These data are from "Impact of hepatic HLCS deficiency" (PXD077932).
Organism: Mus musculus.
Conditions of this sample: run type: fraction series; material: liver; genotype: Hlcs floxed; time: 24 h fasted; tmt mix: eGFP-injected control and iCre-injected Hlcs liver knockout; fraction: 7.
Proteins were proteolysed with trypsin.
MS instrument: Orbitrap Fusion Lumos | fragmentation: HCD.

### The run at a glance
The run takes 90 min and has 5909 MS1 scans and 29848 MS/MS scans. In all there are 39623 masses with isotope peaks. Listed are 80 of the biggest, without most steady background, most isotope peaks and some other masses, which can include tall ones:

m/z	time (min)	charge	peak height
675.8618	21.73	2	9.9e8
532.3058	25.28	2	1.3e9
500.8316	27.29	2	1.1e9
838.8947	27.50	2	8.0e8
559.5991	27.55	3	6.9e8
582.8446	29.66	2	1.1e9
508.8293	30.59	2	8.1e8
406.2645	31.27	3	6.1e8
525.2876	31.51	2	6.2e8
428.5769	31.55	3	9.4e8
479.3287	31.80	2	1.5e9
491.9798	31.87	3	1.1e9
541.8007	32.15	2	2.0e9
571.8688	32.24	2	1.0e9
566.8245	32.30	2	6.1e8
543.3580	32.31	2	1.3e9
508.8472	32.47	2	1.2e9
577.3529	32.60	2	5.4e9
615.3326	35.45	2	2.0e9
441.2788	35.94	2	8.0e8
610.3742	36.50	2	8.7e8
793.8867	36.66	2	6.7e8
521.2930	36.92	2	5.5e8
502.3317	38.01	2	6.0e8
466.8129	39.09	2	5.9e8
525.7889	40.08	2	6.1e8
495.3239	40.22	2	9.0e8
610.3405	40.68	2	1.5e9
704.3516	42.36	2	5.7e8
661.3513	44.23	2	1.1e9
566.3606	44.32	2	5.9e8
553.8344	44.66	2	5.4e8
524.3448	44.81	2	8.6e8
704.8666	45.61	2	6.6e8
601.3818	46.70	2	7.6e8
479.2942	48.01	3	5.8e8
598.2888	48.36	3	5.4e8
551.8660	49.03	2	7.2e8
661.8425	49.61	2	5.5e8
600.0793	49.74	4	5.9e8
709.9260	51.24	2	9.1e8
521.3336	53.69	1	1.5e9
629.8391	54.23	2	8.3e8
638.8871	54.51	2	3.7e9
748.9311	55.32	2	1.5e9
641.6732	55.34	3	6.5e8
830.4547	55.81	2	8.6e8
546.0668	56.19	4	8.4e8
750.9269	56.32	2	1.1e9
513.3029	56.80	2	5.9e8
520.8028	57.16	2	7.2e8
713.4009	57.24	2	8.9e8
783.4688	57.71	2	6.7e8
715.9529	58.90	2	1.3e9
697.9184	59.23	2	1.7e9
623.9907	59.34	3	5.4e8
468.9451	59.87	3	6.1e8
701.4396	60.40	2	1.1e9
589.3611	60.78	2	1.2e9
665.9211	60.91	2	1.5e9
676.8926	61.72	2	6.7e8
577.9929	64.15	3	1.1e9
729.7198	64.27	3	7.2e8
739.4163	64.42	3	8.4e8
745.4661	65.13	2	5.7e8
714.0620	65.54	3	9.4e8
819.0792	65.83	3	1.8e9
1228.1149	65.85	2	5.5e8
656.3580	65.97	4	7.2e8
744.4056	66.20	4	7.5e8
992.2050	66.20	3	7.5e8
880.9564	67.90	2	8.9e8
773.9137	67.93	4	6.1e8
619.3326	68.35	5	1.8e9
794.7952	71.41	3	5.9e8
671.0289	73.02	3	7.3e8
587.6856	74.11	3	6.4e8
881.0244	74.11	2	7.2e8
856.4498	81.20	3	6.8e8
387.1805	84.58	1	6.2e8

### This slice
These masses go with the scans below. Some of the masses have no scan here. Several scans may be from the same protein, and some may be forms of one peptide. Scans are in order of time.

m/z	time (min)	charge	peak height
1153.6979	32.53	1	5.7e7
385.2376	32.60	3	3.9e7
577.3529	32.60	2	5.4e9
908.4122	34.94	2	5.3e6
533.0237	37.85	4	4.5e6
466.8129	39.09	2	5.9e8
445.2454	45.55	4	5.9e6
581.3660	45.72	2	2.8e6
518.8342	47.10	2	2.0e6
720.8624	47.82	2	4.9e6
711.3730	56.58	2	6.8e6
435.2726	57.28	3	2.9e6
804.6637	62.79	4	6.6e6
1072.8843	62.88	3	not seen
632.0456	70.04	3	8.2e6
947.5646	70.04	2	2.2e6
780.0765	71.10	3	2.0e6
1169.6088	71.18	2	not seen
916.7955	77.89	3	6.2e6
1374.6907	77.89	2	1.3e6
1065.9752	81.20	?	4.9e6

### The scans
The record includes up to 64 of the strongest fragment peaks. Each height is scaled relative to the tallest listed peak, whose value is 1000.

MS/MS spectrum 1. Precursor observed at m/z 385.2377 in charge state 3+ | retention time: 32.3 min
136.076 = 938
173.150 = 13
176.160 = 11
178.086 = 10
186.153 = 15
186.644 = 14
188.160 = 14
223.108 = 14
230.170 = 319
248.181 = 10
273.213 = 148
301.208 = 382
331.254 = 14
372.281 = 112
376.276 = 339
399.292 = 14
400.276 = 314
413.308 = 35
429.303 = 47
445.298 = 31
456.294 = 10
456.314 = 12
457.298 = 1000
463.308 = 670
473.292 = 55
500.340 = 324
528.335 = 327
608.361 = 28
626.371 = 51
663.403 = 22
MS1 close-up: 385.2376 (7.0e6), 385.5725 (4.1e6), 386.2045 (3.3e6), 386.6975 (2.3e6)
Rank 1: [TMT6plex]-AVGAYSK[TMT6plex]
Match confidence: confident
From: Protease 1 (P15636, Achromobacter lyticus), a common contaminant
Ions assigned:
- y1, 376.276
- y2, 463.308
- y3, 626.371
- b1, 301.208
- b2, 400.276
- b3, 457.298
- b4, 528.335
- y2-H2O, 445.298
- y3-H2O, 608.361
- a1, 273.213
- a2, 372.281
- a3, 429.303
- a4, 500.340
- imm. Y, 136.076
- intact tag, 230.170

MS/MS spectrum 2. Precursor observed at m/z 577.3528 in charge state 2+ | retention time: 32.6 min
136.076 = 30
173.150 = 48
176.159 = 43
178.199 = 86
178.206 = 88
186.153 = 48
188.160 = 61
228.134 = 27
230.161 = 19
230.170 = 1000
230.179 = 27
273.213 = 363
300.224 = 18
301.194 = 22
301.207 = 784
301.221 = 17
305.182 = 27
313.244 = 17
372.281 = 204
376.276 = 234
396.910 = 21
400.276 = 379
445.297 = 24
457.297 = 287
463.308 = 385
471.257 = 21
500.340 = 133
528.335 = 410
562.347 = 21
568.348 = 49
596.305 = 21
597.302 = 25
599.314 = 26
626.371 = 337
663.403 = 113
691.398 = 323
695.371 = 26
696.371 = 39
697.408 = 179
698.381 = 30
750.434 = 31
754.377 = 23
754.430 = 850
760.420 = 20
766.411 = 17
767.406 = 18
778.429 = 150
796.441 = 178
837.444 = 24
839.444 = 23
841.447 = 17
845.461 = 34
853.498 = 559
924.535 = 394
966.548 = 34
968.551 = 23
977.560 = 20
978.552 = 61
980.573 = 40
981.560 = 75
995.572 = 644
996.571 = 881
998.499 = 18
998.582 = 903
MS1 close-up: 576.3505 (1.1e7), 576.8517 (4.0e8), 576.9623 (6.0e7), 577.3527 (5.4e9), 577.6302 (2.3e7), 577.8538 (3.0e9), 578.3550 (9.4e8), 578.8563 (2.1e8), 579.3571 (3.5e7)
The same neutral mass as scan 1, in a different charge state and at about the same time. Shared peaks include that scan's b1, b2, b3, b4, y1, y2 and y3.
Rank 1: [TMT6plex]-AVGAYSK[TMT6plex]
Match confidence: confident
From: Protease 1 (P15636, Achromobacter lyticus), a common contaminant
Ions assigned:
- y1, 376.276
- y2, 463.308
- y3, 626.371
- y4, 697.408
- y5, 754.430
- y6, 853.498
- b1, 301.207
- b2, 400.276
- b3, 457.297
- b4, 528.335
- b5, 691.398
- b6, 778.429
- y2-H2O, 445.297
- b6-H2O, 760.420
- a1, 273.213
- a2, 372.281
- a4, 500.340
- a5, 663.403
- a6, 750.434
- p-H2O^2, 568.348
- internal VGA, 228.134
- imm. Y, 136.076
- intact tag, 230.170

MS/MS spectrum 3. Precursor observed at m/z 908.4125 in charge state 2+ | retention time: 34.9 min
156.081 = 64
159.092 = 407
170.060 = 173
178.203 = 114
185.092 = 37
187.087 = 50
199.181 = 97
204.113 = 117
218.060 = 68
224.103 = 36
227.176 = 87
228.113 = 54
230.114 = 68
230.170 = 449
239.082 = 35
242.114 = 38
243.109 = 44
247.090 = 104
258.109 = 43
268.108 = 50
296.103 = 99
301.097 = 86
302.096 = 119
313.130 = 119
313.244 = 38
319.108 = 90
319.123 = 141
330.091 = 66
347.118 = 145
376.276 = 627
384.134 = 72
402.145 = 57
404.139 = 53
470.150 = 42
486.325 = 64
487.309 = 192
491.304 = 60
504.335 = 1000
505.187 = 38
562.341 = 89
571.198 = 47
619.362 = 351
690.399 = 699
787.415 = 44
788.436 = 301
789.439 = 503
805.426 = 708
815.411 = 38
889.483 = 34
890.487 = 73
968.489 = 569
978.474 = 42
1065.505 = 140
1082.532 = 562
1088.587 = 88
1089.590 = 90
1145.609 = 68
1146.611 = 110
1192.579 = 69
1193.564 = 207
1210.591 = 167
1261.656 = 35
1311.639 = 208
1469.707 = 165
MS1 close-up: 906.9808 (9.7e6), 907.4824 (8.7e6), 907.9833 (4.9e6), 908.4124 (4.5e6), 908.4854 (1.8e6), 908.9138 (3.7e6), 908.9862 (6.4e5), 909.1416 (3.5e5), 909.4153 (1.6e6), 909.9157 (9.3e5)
Rank 1: WC[Carbamidomethyl]GTTQNYDADQK[TMT6plex]
Match confidence: confident
From: Fibronectin (Fn1, P11276)
Ions assigned:
- y1, 376.276
- y2, 504.335
- y3, 619.362
- y4, 690.399
- y5, 805.426
- y6, 968.489
- y7, 1082.532
- y8, 1210.591
- y9, 1311.639
- y11, 1469.707
- b2, 347.118
- b3, 404.139
- b4, 505.187
- y2-H2O, 486.325
- y2-NH3, 487.309
- y5-H2O, 787.415
- y7-NH3, 1065.505
- y8-H2O, 1192.579
- y8-NH3, 1193.564
- a2, 319.123
- internal C[Carbamidomethyl]G, 218.060
- internal TQ, 230.114
- internal QN, 243.109
- internal C[Carbamidomethyl]GT-H2O, 301.097
- internal DAD, 302.096
- internal C[Carbamidomethyl]GT, 319.108
- imm. W, 159.092
- intact tag, 230.170

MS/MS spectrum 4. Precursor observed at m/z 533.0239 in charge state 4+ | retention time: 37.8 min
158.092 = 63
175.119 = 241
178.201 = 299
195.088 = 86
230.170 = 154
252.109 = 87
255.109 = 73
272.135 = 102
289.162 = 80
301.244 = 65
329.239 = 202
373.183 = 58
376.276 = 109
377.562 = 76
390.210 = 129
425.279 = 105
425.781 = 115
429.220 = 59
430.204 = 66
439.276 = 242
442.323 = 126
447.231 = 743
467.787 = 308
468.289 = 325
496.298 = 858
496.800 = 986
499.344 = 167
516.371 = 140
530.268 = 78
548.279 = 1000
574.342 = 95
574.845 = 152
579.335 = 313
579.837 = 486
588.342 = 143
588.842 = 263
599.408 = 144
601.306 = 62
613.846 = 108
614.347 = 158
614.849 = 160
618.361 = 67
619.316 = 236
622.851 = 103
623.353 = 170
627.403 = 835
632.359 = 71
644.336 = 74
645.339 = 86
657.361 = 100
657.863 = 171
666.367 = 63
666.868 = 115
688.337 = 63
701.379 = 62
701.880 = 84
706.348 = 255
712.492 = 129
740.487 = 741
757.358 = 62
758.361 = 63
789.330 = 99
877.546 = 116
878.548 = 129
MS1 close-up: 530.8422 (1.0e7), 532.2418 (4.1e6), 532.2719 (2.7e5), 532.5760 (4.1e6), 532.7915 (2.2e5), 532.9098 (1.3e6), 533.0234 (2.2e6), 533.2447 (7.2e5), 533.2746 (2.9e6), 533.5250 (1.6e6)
Rank 1: [TMT6plex]-VLGQLHGGPSSC[Carbamidomethyl]SATGTNR via the M+1 peak
Match confidence: confident
From: Protease 1 (P15636, Achromobacter lyticus), a common contaminant
Ions assigned:
- y1, 175.119
- y2, 289.162
- y3, 390.210
- y4, 447.231
- y5, 548.279
- y6, 619.316
- y7, 706.348
- b1, 329.239
- b2, 442.323
- b3, 499.344
- b4, 627.403
- b5, 740.487
- b6, 877.546
- b6^2, 439.276
- b7^2, 467.787
- b8^2, 496.298
- b10^2, 588.342
- y1-NH3, 158.092
- y2-NH3, 272.135
- y3-NH3, 373.183
- y4-H2O, 429.220
- y4-NH3, 430.204
- y5-H2O, 530.268
- y6-H2O, 601.306
- y7-H2O, 688.337
- b10-H2O^2, 579.335
- b11-H2O^2, 622.851
- a1, 301.244
- a4, 599.408
- a5, 712.492
- internal HG, 195.088
- internal HGG, 252.109
- intact tag, 230.170
- b7^2+i, 468.289
- b8^2+i, 496.800
- b10-H2O^2+i, 579.837
- b10^2+i, 588.842
- b11-H2O^2+i, 623.353
- b6+i, 878.548

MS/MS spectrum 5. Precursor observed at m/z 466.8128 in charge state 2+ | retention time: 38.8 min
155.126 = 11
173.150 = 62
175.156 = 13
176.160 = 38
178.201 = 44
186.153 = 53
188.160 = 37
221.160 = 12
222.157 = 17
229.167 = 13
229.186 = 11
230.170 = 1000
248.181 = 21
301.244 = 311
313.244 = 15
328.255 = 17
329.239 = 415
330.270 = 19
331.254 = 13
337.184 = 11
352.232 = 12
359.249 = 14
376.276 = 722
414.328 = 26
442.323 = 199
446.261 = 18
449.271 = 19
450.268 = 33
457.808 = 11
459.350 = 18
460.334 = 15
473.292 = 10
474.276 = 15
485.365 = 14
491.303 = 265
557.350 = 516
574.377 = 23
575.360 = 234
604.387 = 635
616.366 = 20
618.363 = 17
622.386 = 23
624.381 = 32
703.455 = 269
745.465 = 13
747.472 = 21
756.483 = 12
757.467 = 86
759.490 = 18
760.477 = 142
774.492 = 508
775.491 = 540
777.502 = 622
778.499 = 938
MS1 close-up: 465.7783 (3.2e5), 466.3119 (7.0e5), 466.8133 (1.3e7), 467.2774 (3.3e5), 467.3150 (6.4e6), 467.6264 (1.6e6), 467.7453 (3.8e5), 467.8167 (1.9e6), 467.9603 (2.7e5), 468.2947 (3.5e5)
Rank 1: no confident match

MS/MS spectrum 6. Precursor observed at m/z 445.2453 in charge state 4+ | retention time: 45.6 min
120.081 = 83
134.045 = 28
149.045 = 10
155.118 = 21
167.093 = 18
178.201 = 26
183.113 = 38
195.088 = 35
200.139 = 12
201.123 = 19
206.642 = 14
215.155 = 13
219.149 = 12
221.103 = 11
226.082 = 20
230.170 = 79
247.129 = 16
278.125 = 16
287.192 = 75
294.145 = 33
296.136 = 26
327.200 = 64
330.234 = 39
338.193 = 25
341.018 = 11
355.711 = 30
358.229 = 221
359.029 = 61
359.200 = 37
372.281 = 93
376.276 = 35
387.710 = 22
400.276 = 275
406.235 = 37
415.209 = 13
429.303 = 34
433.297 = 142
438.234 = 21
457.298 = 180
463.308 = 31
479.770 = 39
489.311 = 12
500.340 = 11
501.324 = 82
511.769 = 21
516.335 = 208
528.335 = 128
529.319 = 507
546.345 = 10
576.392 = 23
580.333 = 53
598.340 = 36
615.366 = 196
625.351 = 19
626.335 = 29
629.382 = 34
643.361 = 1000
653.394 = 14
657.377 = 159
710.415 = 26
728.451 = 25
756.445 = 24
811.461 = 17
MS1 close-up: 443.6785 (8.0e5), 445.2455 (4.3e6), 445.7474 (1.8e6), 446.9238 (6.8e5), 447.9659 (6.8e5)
Rank 1: [TMT6plex]-QVAEVFTGHM[Oxidation]GK[TMT6plex]
Match confidence: confident
From: ATP synthase F(1) complex catalytic subunit beta, mitochondrial (Atp5f1b, P56480)
Ions assigned:
- y1, 376.276
- y2, 433.297
- y3, 580.333
- y4^2, 359.200
- y5^2, 387.710
- y6^2, 438.234
- y7^2, 511.769
- b1, 358.229
- b2, 457.298
- b3, 528.335
- b4, 657.377
- b5, 756.445
- y3-CH4SO, 516.335
- y4-CH4SO, 653.394
- y4-CH4SO^2, 327.200
- y5-CH4SO, 710.415
- y5-CH4SO^2, 355.711
- y6-CH4SO, 811.461
- y6-CH4SO^2, 406.235
- y7-CH4SO^2, 479.770
- a1, 330.234
- a2, 429.303
- a3, 500.340
- a4, 629.382
- a5, 728.451
- internal TGH-H2O, 278.125
- internal TGH, 296.136
- imm. F, 120.081
- intact tag, 230.170

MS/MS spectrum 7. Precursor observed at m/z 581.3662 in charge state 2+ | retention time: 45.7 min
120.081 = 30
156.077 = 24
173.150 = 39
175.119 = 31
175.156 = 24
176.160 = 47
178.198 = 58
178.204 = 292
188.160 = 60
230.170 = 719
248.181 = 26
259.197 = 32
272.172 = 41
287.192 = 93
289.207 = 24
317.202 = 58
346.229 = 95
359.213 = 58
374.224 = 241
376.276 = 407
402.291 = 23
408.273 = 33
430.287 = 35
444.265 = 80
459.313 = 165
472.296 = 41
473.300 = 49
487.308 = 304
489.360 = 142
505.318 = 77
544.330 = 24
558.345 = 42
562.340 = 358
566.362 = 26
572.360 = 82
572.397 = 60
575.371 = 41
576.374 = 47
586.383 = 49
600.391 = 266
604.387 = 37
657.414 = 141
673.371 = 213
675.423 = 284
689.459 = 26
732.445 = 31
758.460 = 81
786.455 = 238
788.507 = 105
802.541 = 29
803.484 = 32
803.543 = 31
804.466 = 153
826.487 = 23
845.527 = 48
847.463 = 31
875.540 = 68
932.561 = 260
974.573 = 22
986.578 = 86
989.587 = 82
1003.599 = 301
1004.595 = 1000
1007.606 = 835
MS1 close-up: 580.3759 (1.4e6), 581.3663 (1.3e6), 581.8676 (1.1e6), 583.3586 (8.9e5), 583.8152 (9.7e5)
Rank 1: [TMT6plex]-GSILGEK[TMT6plex]
Match confidence: possible
Other candidates: [TMT6plex]-GSLLGEK[TMT6plex] (possible)
The sequence fits with Ile and with Leu.
From: E3 ubiquitin-protein ligase listerin (Ltn1, Q6A009) (or a close relative)
Ions assigned (top candidate):
- y1, 376.276
- y2, 505.318
- y3, 562.340
- y4, 675.423
- y5, 788.507
- y6, 875.540
- b1, 287.192
- b2, 374.224
- b3, 487.308
- b4, 600.391
- b5, 657.414
- b6, 786.455
- y3-H2O, 544.330
- a1, 259.197
- a2, 346.229
- a3, 459.313
- a4, 572.397
- a6, 758.460
- p-H2O^2, 572.360
- intact tag, 230.170

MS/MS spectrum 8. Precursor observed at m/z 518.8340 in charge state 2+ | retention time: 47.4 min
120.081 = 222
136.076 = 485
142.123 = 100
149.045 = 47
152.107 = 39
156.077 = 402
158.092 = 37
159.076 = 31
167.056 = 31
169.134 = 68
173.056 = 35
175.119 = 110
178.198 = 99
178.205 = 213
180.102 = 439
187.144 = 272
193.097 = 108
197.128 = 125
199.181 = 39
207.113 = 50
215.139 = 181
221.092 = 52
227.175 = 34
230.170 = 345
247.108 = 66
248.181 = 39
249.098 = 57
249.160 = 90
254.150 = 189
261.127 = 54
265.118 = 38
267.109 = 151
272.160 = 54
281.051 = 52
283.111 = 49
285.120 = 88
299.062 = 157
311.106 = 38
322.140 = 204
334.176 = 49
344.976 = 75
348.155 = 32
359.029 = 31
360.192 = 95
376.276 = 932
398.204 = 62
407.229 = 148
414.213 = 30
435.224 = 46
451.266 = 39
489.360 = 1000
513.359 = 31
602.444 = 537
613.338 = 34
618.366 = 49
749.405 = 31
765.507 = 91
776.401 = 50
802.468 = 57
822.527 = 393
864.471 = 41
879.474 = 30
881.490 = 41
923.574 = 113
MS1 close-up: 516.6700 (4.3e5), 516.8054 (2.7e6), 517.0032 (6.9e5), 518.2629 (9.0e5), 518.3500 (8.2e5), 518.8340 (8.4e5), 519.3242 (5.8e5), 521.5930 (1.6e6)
Rank 1: ITGYIIK[TMT6plex]
Match confidence: confident
From: Fibronectin (Fn1, P11276)
Ions assigned:
- y1, 376.276
- y2, 489.360
- y3, 602.444
- y4, 765.507
- y5, 822.527
- y6, 923.574
- b2, 215.139
- b3, 272.160
- b4, 435.224
- b2-H2O, 197.128
- b3-H2O, 254.150
- a2, 187.144
- a4, 407.229
- internal TG, 159.076
- internal GY-CO, 193.097
- internal II-CO, 199.181
- internal GY, 221.092
- internal II, 227.175
- internal TGY, 322.140
- internal GYI, 334.176
- imm. Y, 136.076
- intact tag, 230.170

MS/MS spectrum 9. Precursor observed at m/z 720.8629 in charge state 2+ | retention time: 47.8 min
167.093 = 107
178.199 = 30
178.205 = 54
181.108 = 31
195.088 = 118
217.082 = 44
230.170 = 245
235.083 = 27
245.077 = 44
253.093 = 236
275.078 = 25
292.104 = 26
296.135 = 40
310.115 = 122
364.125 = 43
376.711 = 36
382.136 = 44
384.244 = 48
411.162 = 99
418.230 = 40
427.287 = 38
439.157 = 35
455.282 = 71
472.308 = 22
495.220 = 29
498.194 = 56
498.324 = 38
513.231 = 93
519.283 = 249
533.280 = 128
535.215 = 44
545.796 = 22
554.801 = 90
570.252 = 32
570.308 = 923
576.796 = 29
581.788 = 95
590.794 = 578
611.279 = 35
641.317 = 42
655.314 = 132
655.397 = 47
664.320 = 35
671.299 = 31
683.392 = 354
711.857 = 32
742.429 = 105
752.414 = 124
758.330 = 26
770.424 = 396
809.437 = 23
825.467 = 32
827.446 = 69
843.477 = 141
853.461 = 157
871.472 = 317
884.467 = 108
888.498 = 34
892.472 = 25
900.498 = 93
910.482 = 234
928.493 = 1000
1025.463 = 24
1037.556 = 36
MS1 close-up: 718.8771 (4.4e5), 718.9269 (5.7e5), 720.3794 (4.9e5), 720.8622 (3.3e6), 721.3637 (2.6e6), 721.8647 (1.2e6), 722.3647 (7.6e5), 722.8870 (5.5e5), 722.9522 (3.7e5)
Rank 1: [TMT6plex]-PGADLSTGHDEL
Match confidence: confident
From: Stromal cell-derived factor 2-like protein 1 (Sdf2l1, Q9ESP1)
Ions assigned:
- y4, 513.231
- y5, 570.252
- y6, 671.299
- y7, 758.330
- b2, 384.244
- b3, 455.282
- b4, 570.308
- b5, 683.392
- b6, 770.424
- b7, 871.472
- b8, 928.493
- b9^2, 533.280
- b10^2, 590.794
- b11^2, 655.314
- y4-H2O, 495.220
- b6-H2O, 752.414
- b7-H2O, 853.461
- b8-H2O, 910.482
- b10-H2O^2, 581.788
- a3, 427.287
- a5, 655.397
- a6, 742.429
- a7, 843.477
- a8, 900.498
- p-H2O^2, 711.857
- internal GH-CO, 167.093
- internal GH, 195.088
- internal DE-CO, 217.082
- internal DE, 245.077
- internal HD, 253.093
- internal TGH, 296.135
- internal GHD, 310.115
- internal HDE-H2O, 364.125
- internal HDE, 382.136
- internal TGHD, 411.162
- internal GHDE, 439.157
- intact tag, 230.170

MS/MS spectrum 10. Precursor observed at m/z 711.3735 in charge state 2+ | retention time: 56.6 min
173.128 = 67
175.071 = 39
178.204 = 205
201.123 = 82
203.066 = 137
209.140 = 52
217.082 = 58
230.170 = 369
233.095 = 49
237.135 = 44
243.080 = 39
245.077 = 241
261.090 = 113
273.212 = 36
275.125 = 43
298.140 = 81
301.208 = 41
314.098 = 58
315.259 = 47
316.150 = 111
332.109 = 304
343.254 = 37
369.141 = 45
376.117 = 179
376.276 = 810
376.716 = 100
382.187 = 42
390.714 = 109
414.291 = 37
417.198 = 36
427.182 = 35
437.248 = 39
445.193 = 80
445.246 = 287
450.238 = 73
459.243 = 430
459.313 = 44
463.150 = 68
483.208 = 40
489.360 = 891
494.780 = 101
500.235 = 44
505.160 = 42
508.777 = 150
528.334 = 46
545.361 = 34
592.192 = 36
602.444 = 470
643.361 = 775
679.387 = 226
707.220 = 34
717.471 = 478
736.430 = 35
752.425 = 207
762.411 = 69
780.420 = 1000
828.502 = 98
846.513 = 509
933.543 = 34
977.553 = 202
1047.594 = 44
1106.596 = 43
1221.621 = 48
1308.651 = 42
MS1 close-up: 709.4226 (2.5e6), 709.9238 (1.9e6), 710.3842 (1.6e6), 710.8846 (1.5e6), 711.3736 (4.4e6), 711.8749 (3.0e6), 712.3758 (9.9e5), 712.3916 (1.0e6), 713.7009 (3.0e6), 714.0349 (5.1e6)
Rank 1: ISDEMEDIIK[TMT6plex]
Match confidence: confident
From: Gamma-glutamylcyclotransferase (Ggct, Q9D7X8)
Ions assigned:
- y1, 376.276
- y2, 489.360
- y3, 602.444
- y4, 717.471
- y5, 846.513
- y6, 977.553
- y7, 1106.596
- y8, 1221.621
- y9, 1308.651
- b2, 201.123
- b3, 316.150
- b4, 445.193
- y5-H2O, 828.502
- b3-H2O, 298.140
- b4-H2O, 427.182
- a2, 173.128
- a4, 417.198
- internal SDE-H2O, 314.098
- internal SDE, 332.109
- internal DEM, 376.117
- internal SDEM, 463.150
- internal DEME, 505.160
- intact tag, 230.170

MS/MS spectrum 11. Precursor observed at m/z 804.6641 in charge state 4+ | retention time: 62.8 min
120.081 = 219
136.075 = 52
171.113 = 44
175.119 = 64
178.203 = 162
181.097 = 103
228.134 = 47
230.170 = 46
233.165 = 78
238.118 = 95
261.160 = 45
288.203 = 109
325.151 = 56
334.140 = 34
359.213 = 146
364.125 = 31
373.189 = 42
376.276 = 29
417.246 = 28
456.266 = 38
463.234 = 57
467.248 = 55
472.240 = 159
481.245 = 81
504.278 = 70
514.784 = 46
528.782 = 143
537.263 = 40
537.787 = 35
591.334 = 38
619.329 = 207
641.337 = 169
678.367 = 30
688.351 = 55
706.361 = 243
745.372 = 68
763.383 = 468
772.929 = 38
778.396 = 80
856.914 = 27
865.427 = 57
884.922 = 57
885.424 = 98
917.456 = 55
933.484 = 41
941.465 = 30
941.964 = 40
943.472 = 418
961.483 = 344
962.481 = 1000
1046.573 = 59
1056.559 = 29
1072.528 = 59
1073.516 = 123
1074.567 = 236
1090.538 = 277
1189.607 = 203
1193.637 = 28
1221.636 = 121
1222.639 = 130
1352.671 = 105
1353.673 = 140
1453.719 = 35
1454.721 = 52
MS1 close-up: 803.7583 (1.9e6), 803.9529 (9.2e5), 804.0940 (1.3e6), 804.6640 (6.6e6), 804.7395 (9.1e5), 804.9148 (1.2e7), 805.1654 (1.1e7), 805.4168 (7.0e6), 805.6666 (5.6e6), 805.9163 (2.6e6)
Rank 1: [TMT6plex]-EPYSGPTLFLLGGNSTYVQPSHHSEIR
Match confidence: confident
From: sn-1-specific diacylglycerol lipase ABHD11 (Abhd11, Q8K4F5)
Ions assigned:
- y1, 175.119
- y2, 288.203
- y3, 417.246
- y4, 504.278
- y5, 641.337
- y6, 778.396
- y7, 865.427
- y8, 962.481
- y9, 1090.538
- y10, 1189.607
- y11, 1352.671
- y12, 1453.719
- y16^2, 884.922
- y17^2, 941.465
- b1, 359.213
- b2, 456.266
- b3, 619.329
- b4, 706.361
- b5, 763.383
- b7, 961.483
- b8, 1074.567
- b9, 1221.636
- y9-H2O, 1072.528
- y9-NH3, 1073.516
- y9-NH3^2, 537.263
- b4-H2O, 688.351
- b5-H2O, 745.372
- b7-H2O, 943.472
- b8-H2O, 1056.559
- a3, 591.334
- a4, 678.367
- a7, 933.484
- a8, 1046.573
- a9, 1193.637
- internal LG, 171.113
- internal VQ, 228.134
- internal LF-CO, 233.165
- internal LF, 261.160
- imm. F, 120.081
- imm. Y, 136.075
- intact tag, 230.170
- y16^2+i, 885.424
- y17^2+i, 941.964
- b9+i, 1222.639
- y11+i, 1353.673
- y12+i, 1454.721

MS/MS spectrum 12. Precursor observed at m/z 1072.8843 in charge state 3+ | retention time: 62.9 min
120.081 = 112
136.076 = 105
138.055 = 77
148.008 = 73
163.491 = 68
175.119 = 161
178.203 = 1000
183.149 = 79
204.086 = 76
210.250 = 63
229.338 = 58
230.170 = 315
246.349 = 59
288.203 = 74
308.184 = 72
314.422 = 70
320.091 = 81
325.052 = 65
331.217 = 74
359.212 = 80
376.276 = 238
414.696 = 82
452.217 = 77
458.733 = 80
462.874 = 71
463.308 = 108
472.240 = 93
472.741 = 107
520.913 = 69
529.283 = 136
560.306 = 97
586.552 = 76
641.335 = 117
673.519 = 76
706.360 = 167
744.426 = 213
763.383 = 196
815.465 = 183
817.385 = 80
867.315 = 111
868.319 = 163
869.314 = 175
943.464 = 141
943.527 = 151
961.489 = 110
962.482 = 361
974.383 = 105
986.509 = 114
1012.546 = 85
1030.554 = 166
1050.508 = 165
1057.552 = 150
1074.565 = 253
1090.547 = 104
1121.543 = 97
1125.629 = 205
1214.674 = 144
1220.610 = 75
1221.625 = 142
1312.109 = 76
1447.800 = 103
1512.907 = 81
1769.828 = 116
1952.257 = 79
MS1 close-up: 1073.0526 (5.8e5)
Rank 1: [TMT6plex]-EPYSGPTLFLLGGNSTYVQPSHHSEIR via the M+1 peak
Match confidence: probable
From: sn-1-specific diacylglycerol lipase ABHD11 (Abhd11, Q8K4F5)
Ions assigned:
- y1, 175.119
- y2, 288.203
- y5, 641.335
- y8, 962.482
- y9, 1090.547
- b1, 359.212
- b4, 706.360
- b5, 763.383
- b7, 961.489
- b8, 1074.565
- b9, 1221.625
- b11, 1447.800
- y8-H2O^2, 472.741
- b7-H2O, 943.464
- a1, 331.217
- imm. F, 120.081
- imm. Y, 136.076
- intact tag, 230.170

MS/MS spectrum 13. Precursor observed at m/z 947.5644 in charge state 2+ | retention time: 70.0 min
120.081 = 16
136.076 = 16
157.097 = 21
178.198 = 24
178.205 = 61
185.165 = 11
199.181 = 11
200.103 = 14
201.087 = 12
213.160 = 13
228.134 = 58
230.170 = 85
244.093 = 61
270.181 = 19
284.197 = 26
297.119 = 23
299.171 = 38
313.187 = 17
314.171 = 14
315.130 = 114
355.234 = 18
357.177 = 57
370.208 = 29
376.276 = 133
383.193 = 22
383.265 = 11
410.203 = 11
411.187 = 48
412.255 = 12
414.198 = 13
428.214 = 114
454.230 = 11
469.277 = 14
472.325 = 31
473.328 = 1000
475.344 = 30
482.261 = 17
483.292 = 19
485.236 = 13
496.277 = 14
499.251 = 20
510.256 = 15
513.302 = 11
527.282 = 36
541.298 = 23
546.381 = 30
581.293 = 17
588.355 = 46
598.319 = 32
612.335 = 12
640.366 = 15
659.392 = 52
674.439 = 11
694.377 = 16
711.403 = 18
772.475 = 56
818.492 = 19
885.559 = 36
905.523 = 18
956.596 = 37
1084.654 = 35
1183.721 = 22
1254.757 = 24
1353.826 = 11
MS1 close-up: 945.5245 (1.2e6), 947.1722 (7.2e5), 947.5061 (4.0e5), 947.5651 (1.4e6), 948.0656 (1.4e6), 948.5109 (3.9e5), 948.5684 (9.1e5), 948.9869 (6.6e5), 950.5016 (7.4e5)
Rank 1: INEAIVAVQAIIADPK[TMT6plex]
Match confidence: confident
From: RNA transcription, translation and transport factor protein (RTRAF, Q9CQE8)
Ions assigned:
- y1, 376.276
- y2, 473.328
- y3, 588.355
- y4, 659.392
- y5, 772.475
- y6, 885.559
- y7, 956.596
- y8, 1084.654
- y9, 1183.721
- y10, 1254.757
- y11, 1353.826
- b2, 228.134
- b3, 357.177
- b4, 428.214
- b5, 541.298
- b6, 640.366
- b7, 711.403
- b4-H2O, 410.203
- b4-NH3, 411.187
- b7-NH3, 694.377
- a5, 513.302
- internal IV-CO, 185.165
- internal QA, 200.103
- internal EA, 201.087
- internal IV, 213.160
- internal NE, 244.093
- internal VAV, 270.181
- internal AIV, 284.197
- internal NEA-H2O, 297.119
- internal AVQ, 299.171
- internal QAI, 313.187
- internal EAI, 314.171
- internal NEA, 315.130
- internal AIVA, 355.234
- internal AVQA, 370.208
- internal IVAV, 383.265
- internal VQAI, 412.255
- intact tag, 230.170

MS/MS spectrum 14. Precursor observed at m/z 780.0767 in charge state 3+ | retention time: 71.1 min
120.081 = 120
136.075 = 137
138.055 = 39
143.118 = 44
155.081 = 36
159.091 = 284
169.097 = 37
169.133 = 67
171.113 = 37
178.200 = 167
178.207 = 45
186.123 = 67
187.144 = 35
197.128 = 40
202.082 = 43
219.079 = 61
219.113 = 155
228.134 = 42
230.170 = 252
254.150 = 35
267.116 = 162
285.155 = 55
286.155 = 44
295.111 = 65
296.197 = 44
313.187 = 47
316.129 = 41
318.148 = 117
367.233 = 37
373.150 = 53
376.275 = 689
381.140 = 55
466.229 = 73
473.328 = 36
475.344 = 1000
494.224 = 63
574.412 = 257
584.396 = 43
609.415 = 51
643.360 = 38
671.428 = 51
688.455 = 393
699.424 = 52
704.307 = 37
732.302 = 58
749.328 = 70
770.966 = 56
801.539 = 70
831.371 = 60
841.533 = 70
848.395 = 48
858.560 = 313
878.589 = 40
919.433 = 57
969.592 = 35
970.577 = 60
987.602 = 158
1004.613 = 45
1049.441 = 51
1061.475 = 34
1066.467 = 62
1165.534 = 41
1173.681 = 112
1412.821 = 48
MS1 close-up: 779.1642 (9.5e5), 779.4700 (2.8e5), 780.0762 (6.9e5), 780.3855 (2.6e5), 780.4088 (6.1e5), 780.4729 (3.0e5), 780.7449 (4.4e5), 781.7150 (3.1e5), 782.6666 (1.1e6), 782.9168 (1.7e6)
Rank 1: YMNSGPVVAM[Oxidation]VWEGLNVVK[TMT6plex]
Match confidence: confident
From: Nucleoside diphosphate kinase (Nme1nme2, E9PZF0)
Ions assigned:
- y1, 376.275
- y2, 475.344
- y3, 574.412
- y4, 688.455
- y5, 801.539
- y6, 858.560
- y7, 987.602
- y8, 1173.681
- b2, 295.111
- b7, 749.328
- b8, 848.395
- b9, 919.433
- b10, 1066.467
- b11, 1165.534
- y4-NH3, 671.428
- y6-NH3, 841.533
- y7-H2O, 969.592
- y7-NH3, 970.577
- b7-NH3, 732.302
- b8-NH3, 831.371
- b10-NH3, 1049.441
- a2, 267.116
- internal VA-CO, 143.118
- internal GP, 155.081
- internal PV-CO, 169.133
- internal VA, 171.113
- internal PV, 197.128
- internal NS, 202.082
- internal AM[Oxidation], 219.079
- internal LN, 228.134
- internal GPV, 254.150
- internal GLN, 285.155
- internal VW, 286.155
- internal PVV, 296.197
- internal NVV, 313.187
- internal WE, 316.129
- internal VAM[Oxidation], 318.148
- internal PVVA, 367.233
- internal WEG, 373.150
- imm. Y, 136.075
- imm. W, 159.091
- intact tag, 230.170

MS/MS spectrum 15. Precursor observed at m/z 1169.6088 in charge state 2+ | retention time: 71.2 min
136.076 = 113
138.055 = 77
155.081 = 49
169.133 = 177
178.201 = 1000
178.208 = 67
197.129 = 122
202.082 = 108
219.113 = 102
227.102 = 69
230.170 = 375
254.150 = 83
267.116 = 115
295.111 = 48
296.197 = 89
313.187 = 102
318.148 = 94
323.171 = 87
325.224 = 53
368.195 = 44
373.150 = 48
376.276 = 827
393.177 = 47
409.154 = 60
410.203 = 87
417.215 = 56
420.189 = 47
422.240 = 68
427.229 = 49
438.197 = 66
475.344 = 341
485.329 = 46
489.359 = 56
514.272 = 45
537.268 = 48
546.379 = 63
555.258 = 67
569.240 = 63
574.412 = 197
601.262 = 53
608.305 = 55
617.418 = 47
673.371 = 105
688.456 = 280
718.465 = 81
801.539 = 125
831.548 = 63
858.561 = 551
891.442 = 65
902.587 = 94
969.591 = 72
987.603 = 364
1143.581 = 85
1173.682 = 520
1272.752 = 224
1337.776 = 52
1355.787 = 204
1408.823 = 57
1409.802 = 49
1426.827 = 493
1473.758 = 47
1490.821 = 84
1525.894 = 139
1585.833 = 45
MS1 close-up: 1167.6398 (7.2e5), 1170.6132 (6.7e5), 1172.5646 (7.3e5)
The same neutral mass as scan 14, at another charge and at about the same time. The peaks in common include that scan's y1, y2, y3, y4, y5, y6, y7 and y8.
Rank 1: YMNSGPVVAM[Oxidation]VWEGLNVVK[TMT6plex]
Match confidence: confident
From: Nucleoside diphosphate kinase (Nme1nme2, E9PZF0)
Ions assigned:
- y1, 376.276
- y2, 475.344
- y3, 574.412
- y4, 688.456
- y5, 801.539
- y6, 858.561
- y7, 987.603
- y8, 1173.682
- y9, 1272.752
- y11, 1490.821
- b2, 295.111
- b3, 409.154
- y7-H2O, 969.591
- y10-CH4SO, 1355.787
- y11-CH4SO, 1426.827
- y12-CH4SO, 1525.894
- a2, 267.116
- internal GP, 155.081
- internal PV-CO, 169.133
- internal PV, 197.129
- internal NS, 202.082
- internal GPV, 254.150
- internal PVV, 296.197
- internal NVV, 313.187
- internal VAM[Oxidation], 318.148
- internal WEG, 373.150
- internal VVAM[Oxidation], 417.215
- internal PVVAM[Oxidation], 514.272
- imm. Y, 136.076
- intact tag, 230.170

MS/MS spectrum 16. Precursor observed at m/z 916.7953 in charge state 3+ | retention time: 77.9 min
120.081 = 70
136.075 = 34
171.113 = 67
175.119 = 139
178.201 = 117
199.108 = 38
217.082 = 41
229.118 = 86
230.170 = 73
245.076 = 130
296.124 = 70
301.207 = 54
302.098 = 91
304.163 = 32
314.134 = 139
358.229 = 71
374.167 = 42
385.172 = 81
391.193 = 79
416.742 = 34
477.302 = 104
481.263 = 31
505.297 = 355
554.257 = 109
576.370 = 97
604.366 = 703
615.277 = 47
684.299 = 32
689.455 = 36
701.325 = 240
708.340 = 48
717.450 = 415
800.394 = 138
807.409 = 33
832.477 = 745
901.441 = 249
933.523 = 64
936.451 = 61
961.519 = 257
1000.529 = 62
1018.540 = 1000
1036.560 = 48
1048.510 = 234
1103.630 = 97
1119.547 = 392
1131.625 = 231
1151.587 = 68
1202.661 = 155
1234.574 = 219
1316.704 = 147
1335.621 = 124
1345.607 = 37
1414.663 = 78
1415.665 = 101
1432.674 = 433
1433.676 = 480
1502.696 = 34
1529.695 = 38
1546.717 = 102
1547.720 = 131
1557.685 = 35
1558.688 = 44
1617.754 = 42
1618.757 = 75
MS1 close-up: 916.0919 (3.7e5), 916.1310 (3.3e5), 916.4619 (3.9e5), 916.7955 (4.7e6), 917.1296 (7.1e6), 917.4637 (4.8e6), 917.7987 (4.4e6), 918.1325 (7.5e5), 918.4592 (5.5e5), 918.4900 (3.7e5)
Rank 1: [TMT6plex]-AGFVLDEGLANPTDAFTVFYSER
Match confidence: confident
From: a variant or close relative of Aminoacylase-1 (Acy1, Q99JW2)
Ions assigned:
- y1, 175.119
- y2, 304.163
- y3, 391.193
- y4, 554.257
- y5, 701.325
- y6, 800.394
- y7, 901.441
- y8, 1048.510
- y9, 1119.547
- y10, 1234.574
- y11, 1335.621
- y12, 1432.674
- y13, 1546.717
- y14, 1617.754
- b1, 301.207
- b2, 358.229
- b3, 505.297
- b4, 604.366
- b5, 717.450
- b6, 832.477
- b7, 961.519
- b8, 1018.540
- b9, 1131.625
- b10, 1202.661
- b11, 1316.704
- y3-NH3, 374.167
- y5-NH3, 684.299
- y12-H2O, 1414.663
- y13-NH3, 1529.695
- b8-H2O, 1000.529
- a3, 477.302
- a4, 576.370
- a5, 689.455
- a7, 933.523
- a9, 1103.630
- internal GL, 171.113
- internal PT, 199.108
- internal TD, 217.082
- internal LD, 229.118
- internal DE, 245.076
- internal PTD-H2O, 296.124
- internal DEG, 302.098
- internal PTD, 314.134
- internal PTDA, 385.172
- imm. F, 120.081
- imm. Y, 136.075
- intact tag, 230.170
- y12-H2O+i, 1415.665
- y12+i, 1433.676
- y13+i, 1547.720
- y14+i, 1618.757

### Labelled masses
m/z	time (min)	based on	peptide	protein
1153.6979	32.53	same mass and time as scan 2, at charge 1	[TMT6plex]-AVGAYSK[TMT6plex]	Protease 1 (P15636) of Achromobacter lyticus, a contaminant
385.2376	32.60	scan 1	[TMT6plex]-AVGAYSK[TMT6plex]	Protease 1 (P15636) of Achromobacter lyticus, a contaminant
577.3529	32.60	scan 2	[TMT6plex]-AVGAYSK[TMT6plex]	Protease 1 (P15636) of Achromobacter lyticus, a contaminant
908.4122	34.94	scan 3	WC[Carbamidomethyl]GTTQNYDADQK[TMT6plex]	Fn1
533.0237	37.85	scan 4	[TMT6plex]-VLGQLHGGPSSC[Carbamidomethyl]SATGTNR via the M+1 peak	Protease 1 (P15636) of Achromobacter lyticus, a contaminant
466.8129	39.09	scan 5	not assigned	-
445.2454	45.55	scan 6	[TMT6plex]-QVAEVFTGHM[Oxidation]GK[TMT6plex]	Atp5f1b
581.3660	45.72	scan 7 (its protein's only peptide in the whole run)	[TMT6plex]-GSILGEK[TMT6plex] (I or L uncertain)	Ltn1 (or a close relative) (rests on one peptide)
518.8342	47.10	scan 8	ITGYIIK[TMT6plex]	Fn1
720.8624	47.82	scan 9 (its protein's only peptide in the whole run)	[TMT6plex]-PGADLSTGHDEL	Sdf2l1 (rests on one peptide)
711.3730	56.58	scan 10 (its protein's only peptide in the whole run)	ISDEMEDIIK[TMT6plex]	Ggct (rests on one peptide)
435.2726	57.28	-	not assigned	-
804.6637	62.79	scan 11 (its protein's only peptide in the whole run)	[TMT6plex]-EPYSGPTLFLLGGNSTYVQPSHHSEIR	Abhd11 (rests on one peptide)
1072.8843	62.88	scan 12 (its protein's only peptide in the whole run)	[TMT6plex]-EPYSGPTLFLLGGNSTYVQPSHHSEIR via the M+1 peak	Abhd11 (rests on one peptide)
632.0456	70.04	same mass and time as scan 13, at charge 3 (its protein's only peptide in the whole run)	INEAIVAVQAIIADPK[TMT6plex]	RTRAF (rests on one peptide)
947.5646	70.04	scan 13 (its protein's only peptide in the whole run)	INEAIVAVQAIIADPK[TMT6plex]	RTRAF (rests on one peptide)
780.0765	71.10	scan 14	YMNSGPVVAM[Oxidation]VWEGLNVVK[TMT6plex]	Nme1nme2
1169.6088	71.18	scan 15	YMNSGPVVAM[Oxidation]VWEGLNVVK[TMT6plex]	Nme1nme2
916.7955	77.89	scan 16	[TMT6plex]-AGFVLDEGLANPTDAFTVFYSER	a variant or close relative of Acy1
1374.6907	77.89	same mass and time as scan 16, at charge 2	[TMT6plex]-AGFVLDEGLANPTDAFTVFYSER	a variant or close relative of Acy1
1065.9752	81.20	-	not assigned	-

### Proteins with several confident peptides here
- Scans 1, 2 and 4: 2 peptides of Protease 1 (P15636, Achromobacter lyticus), a common contaminant. These scans cover residues 229-235 and 410-428 of its 653 residues.
- Scans 3 and 8: 2 peptides of Fibronectin (Fn1, P11276). These scans cover residues 445-457 and 2020-2026 of its 2477 residues.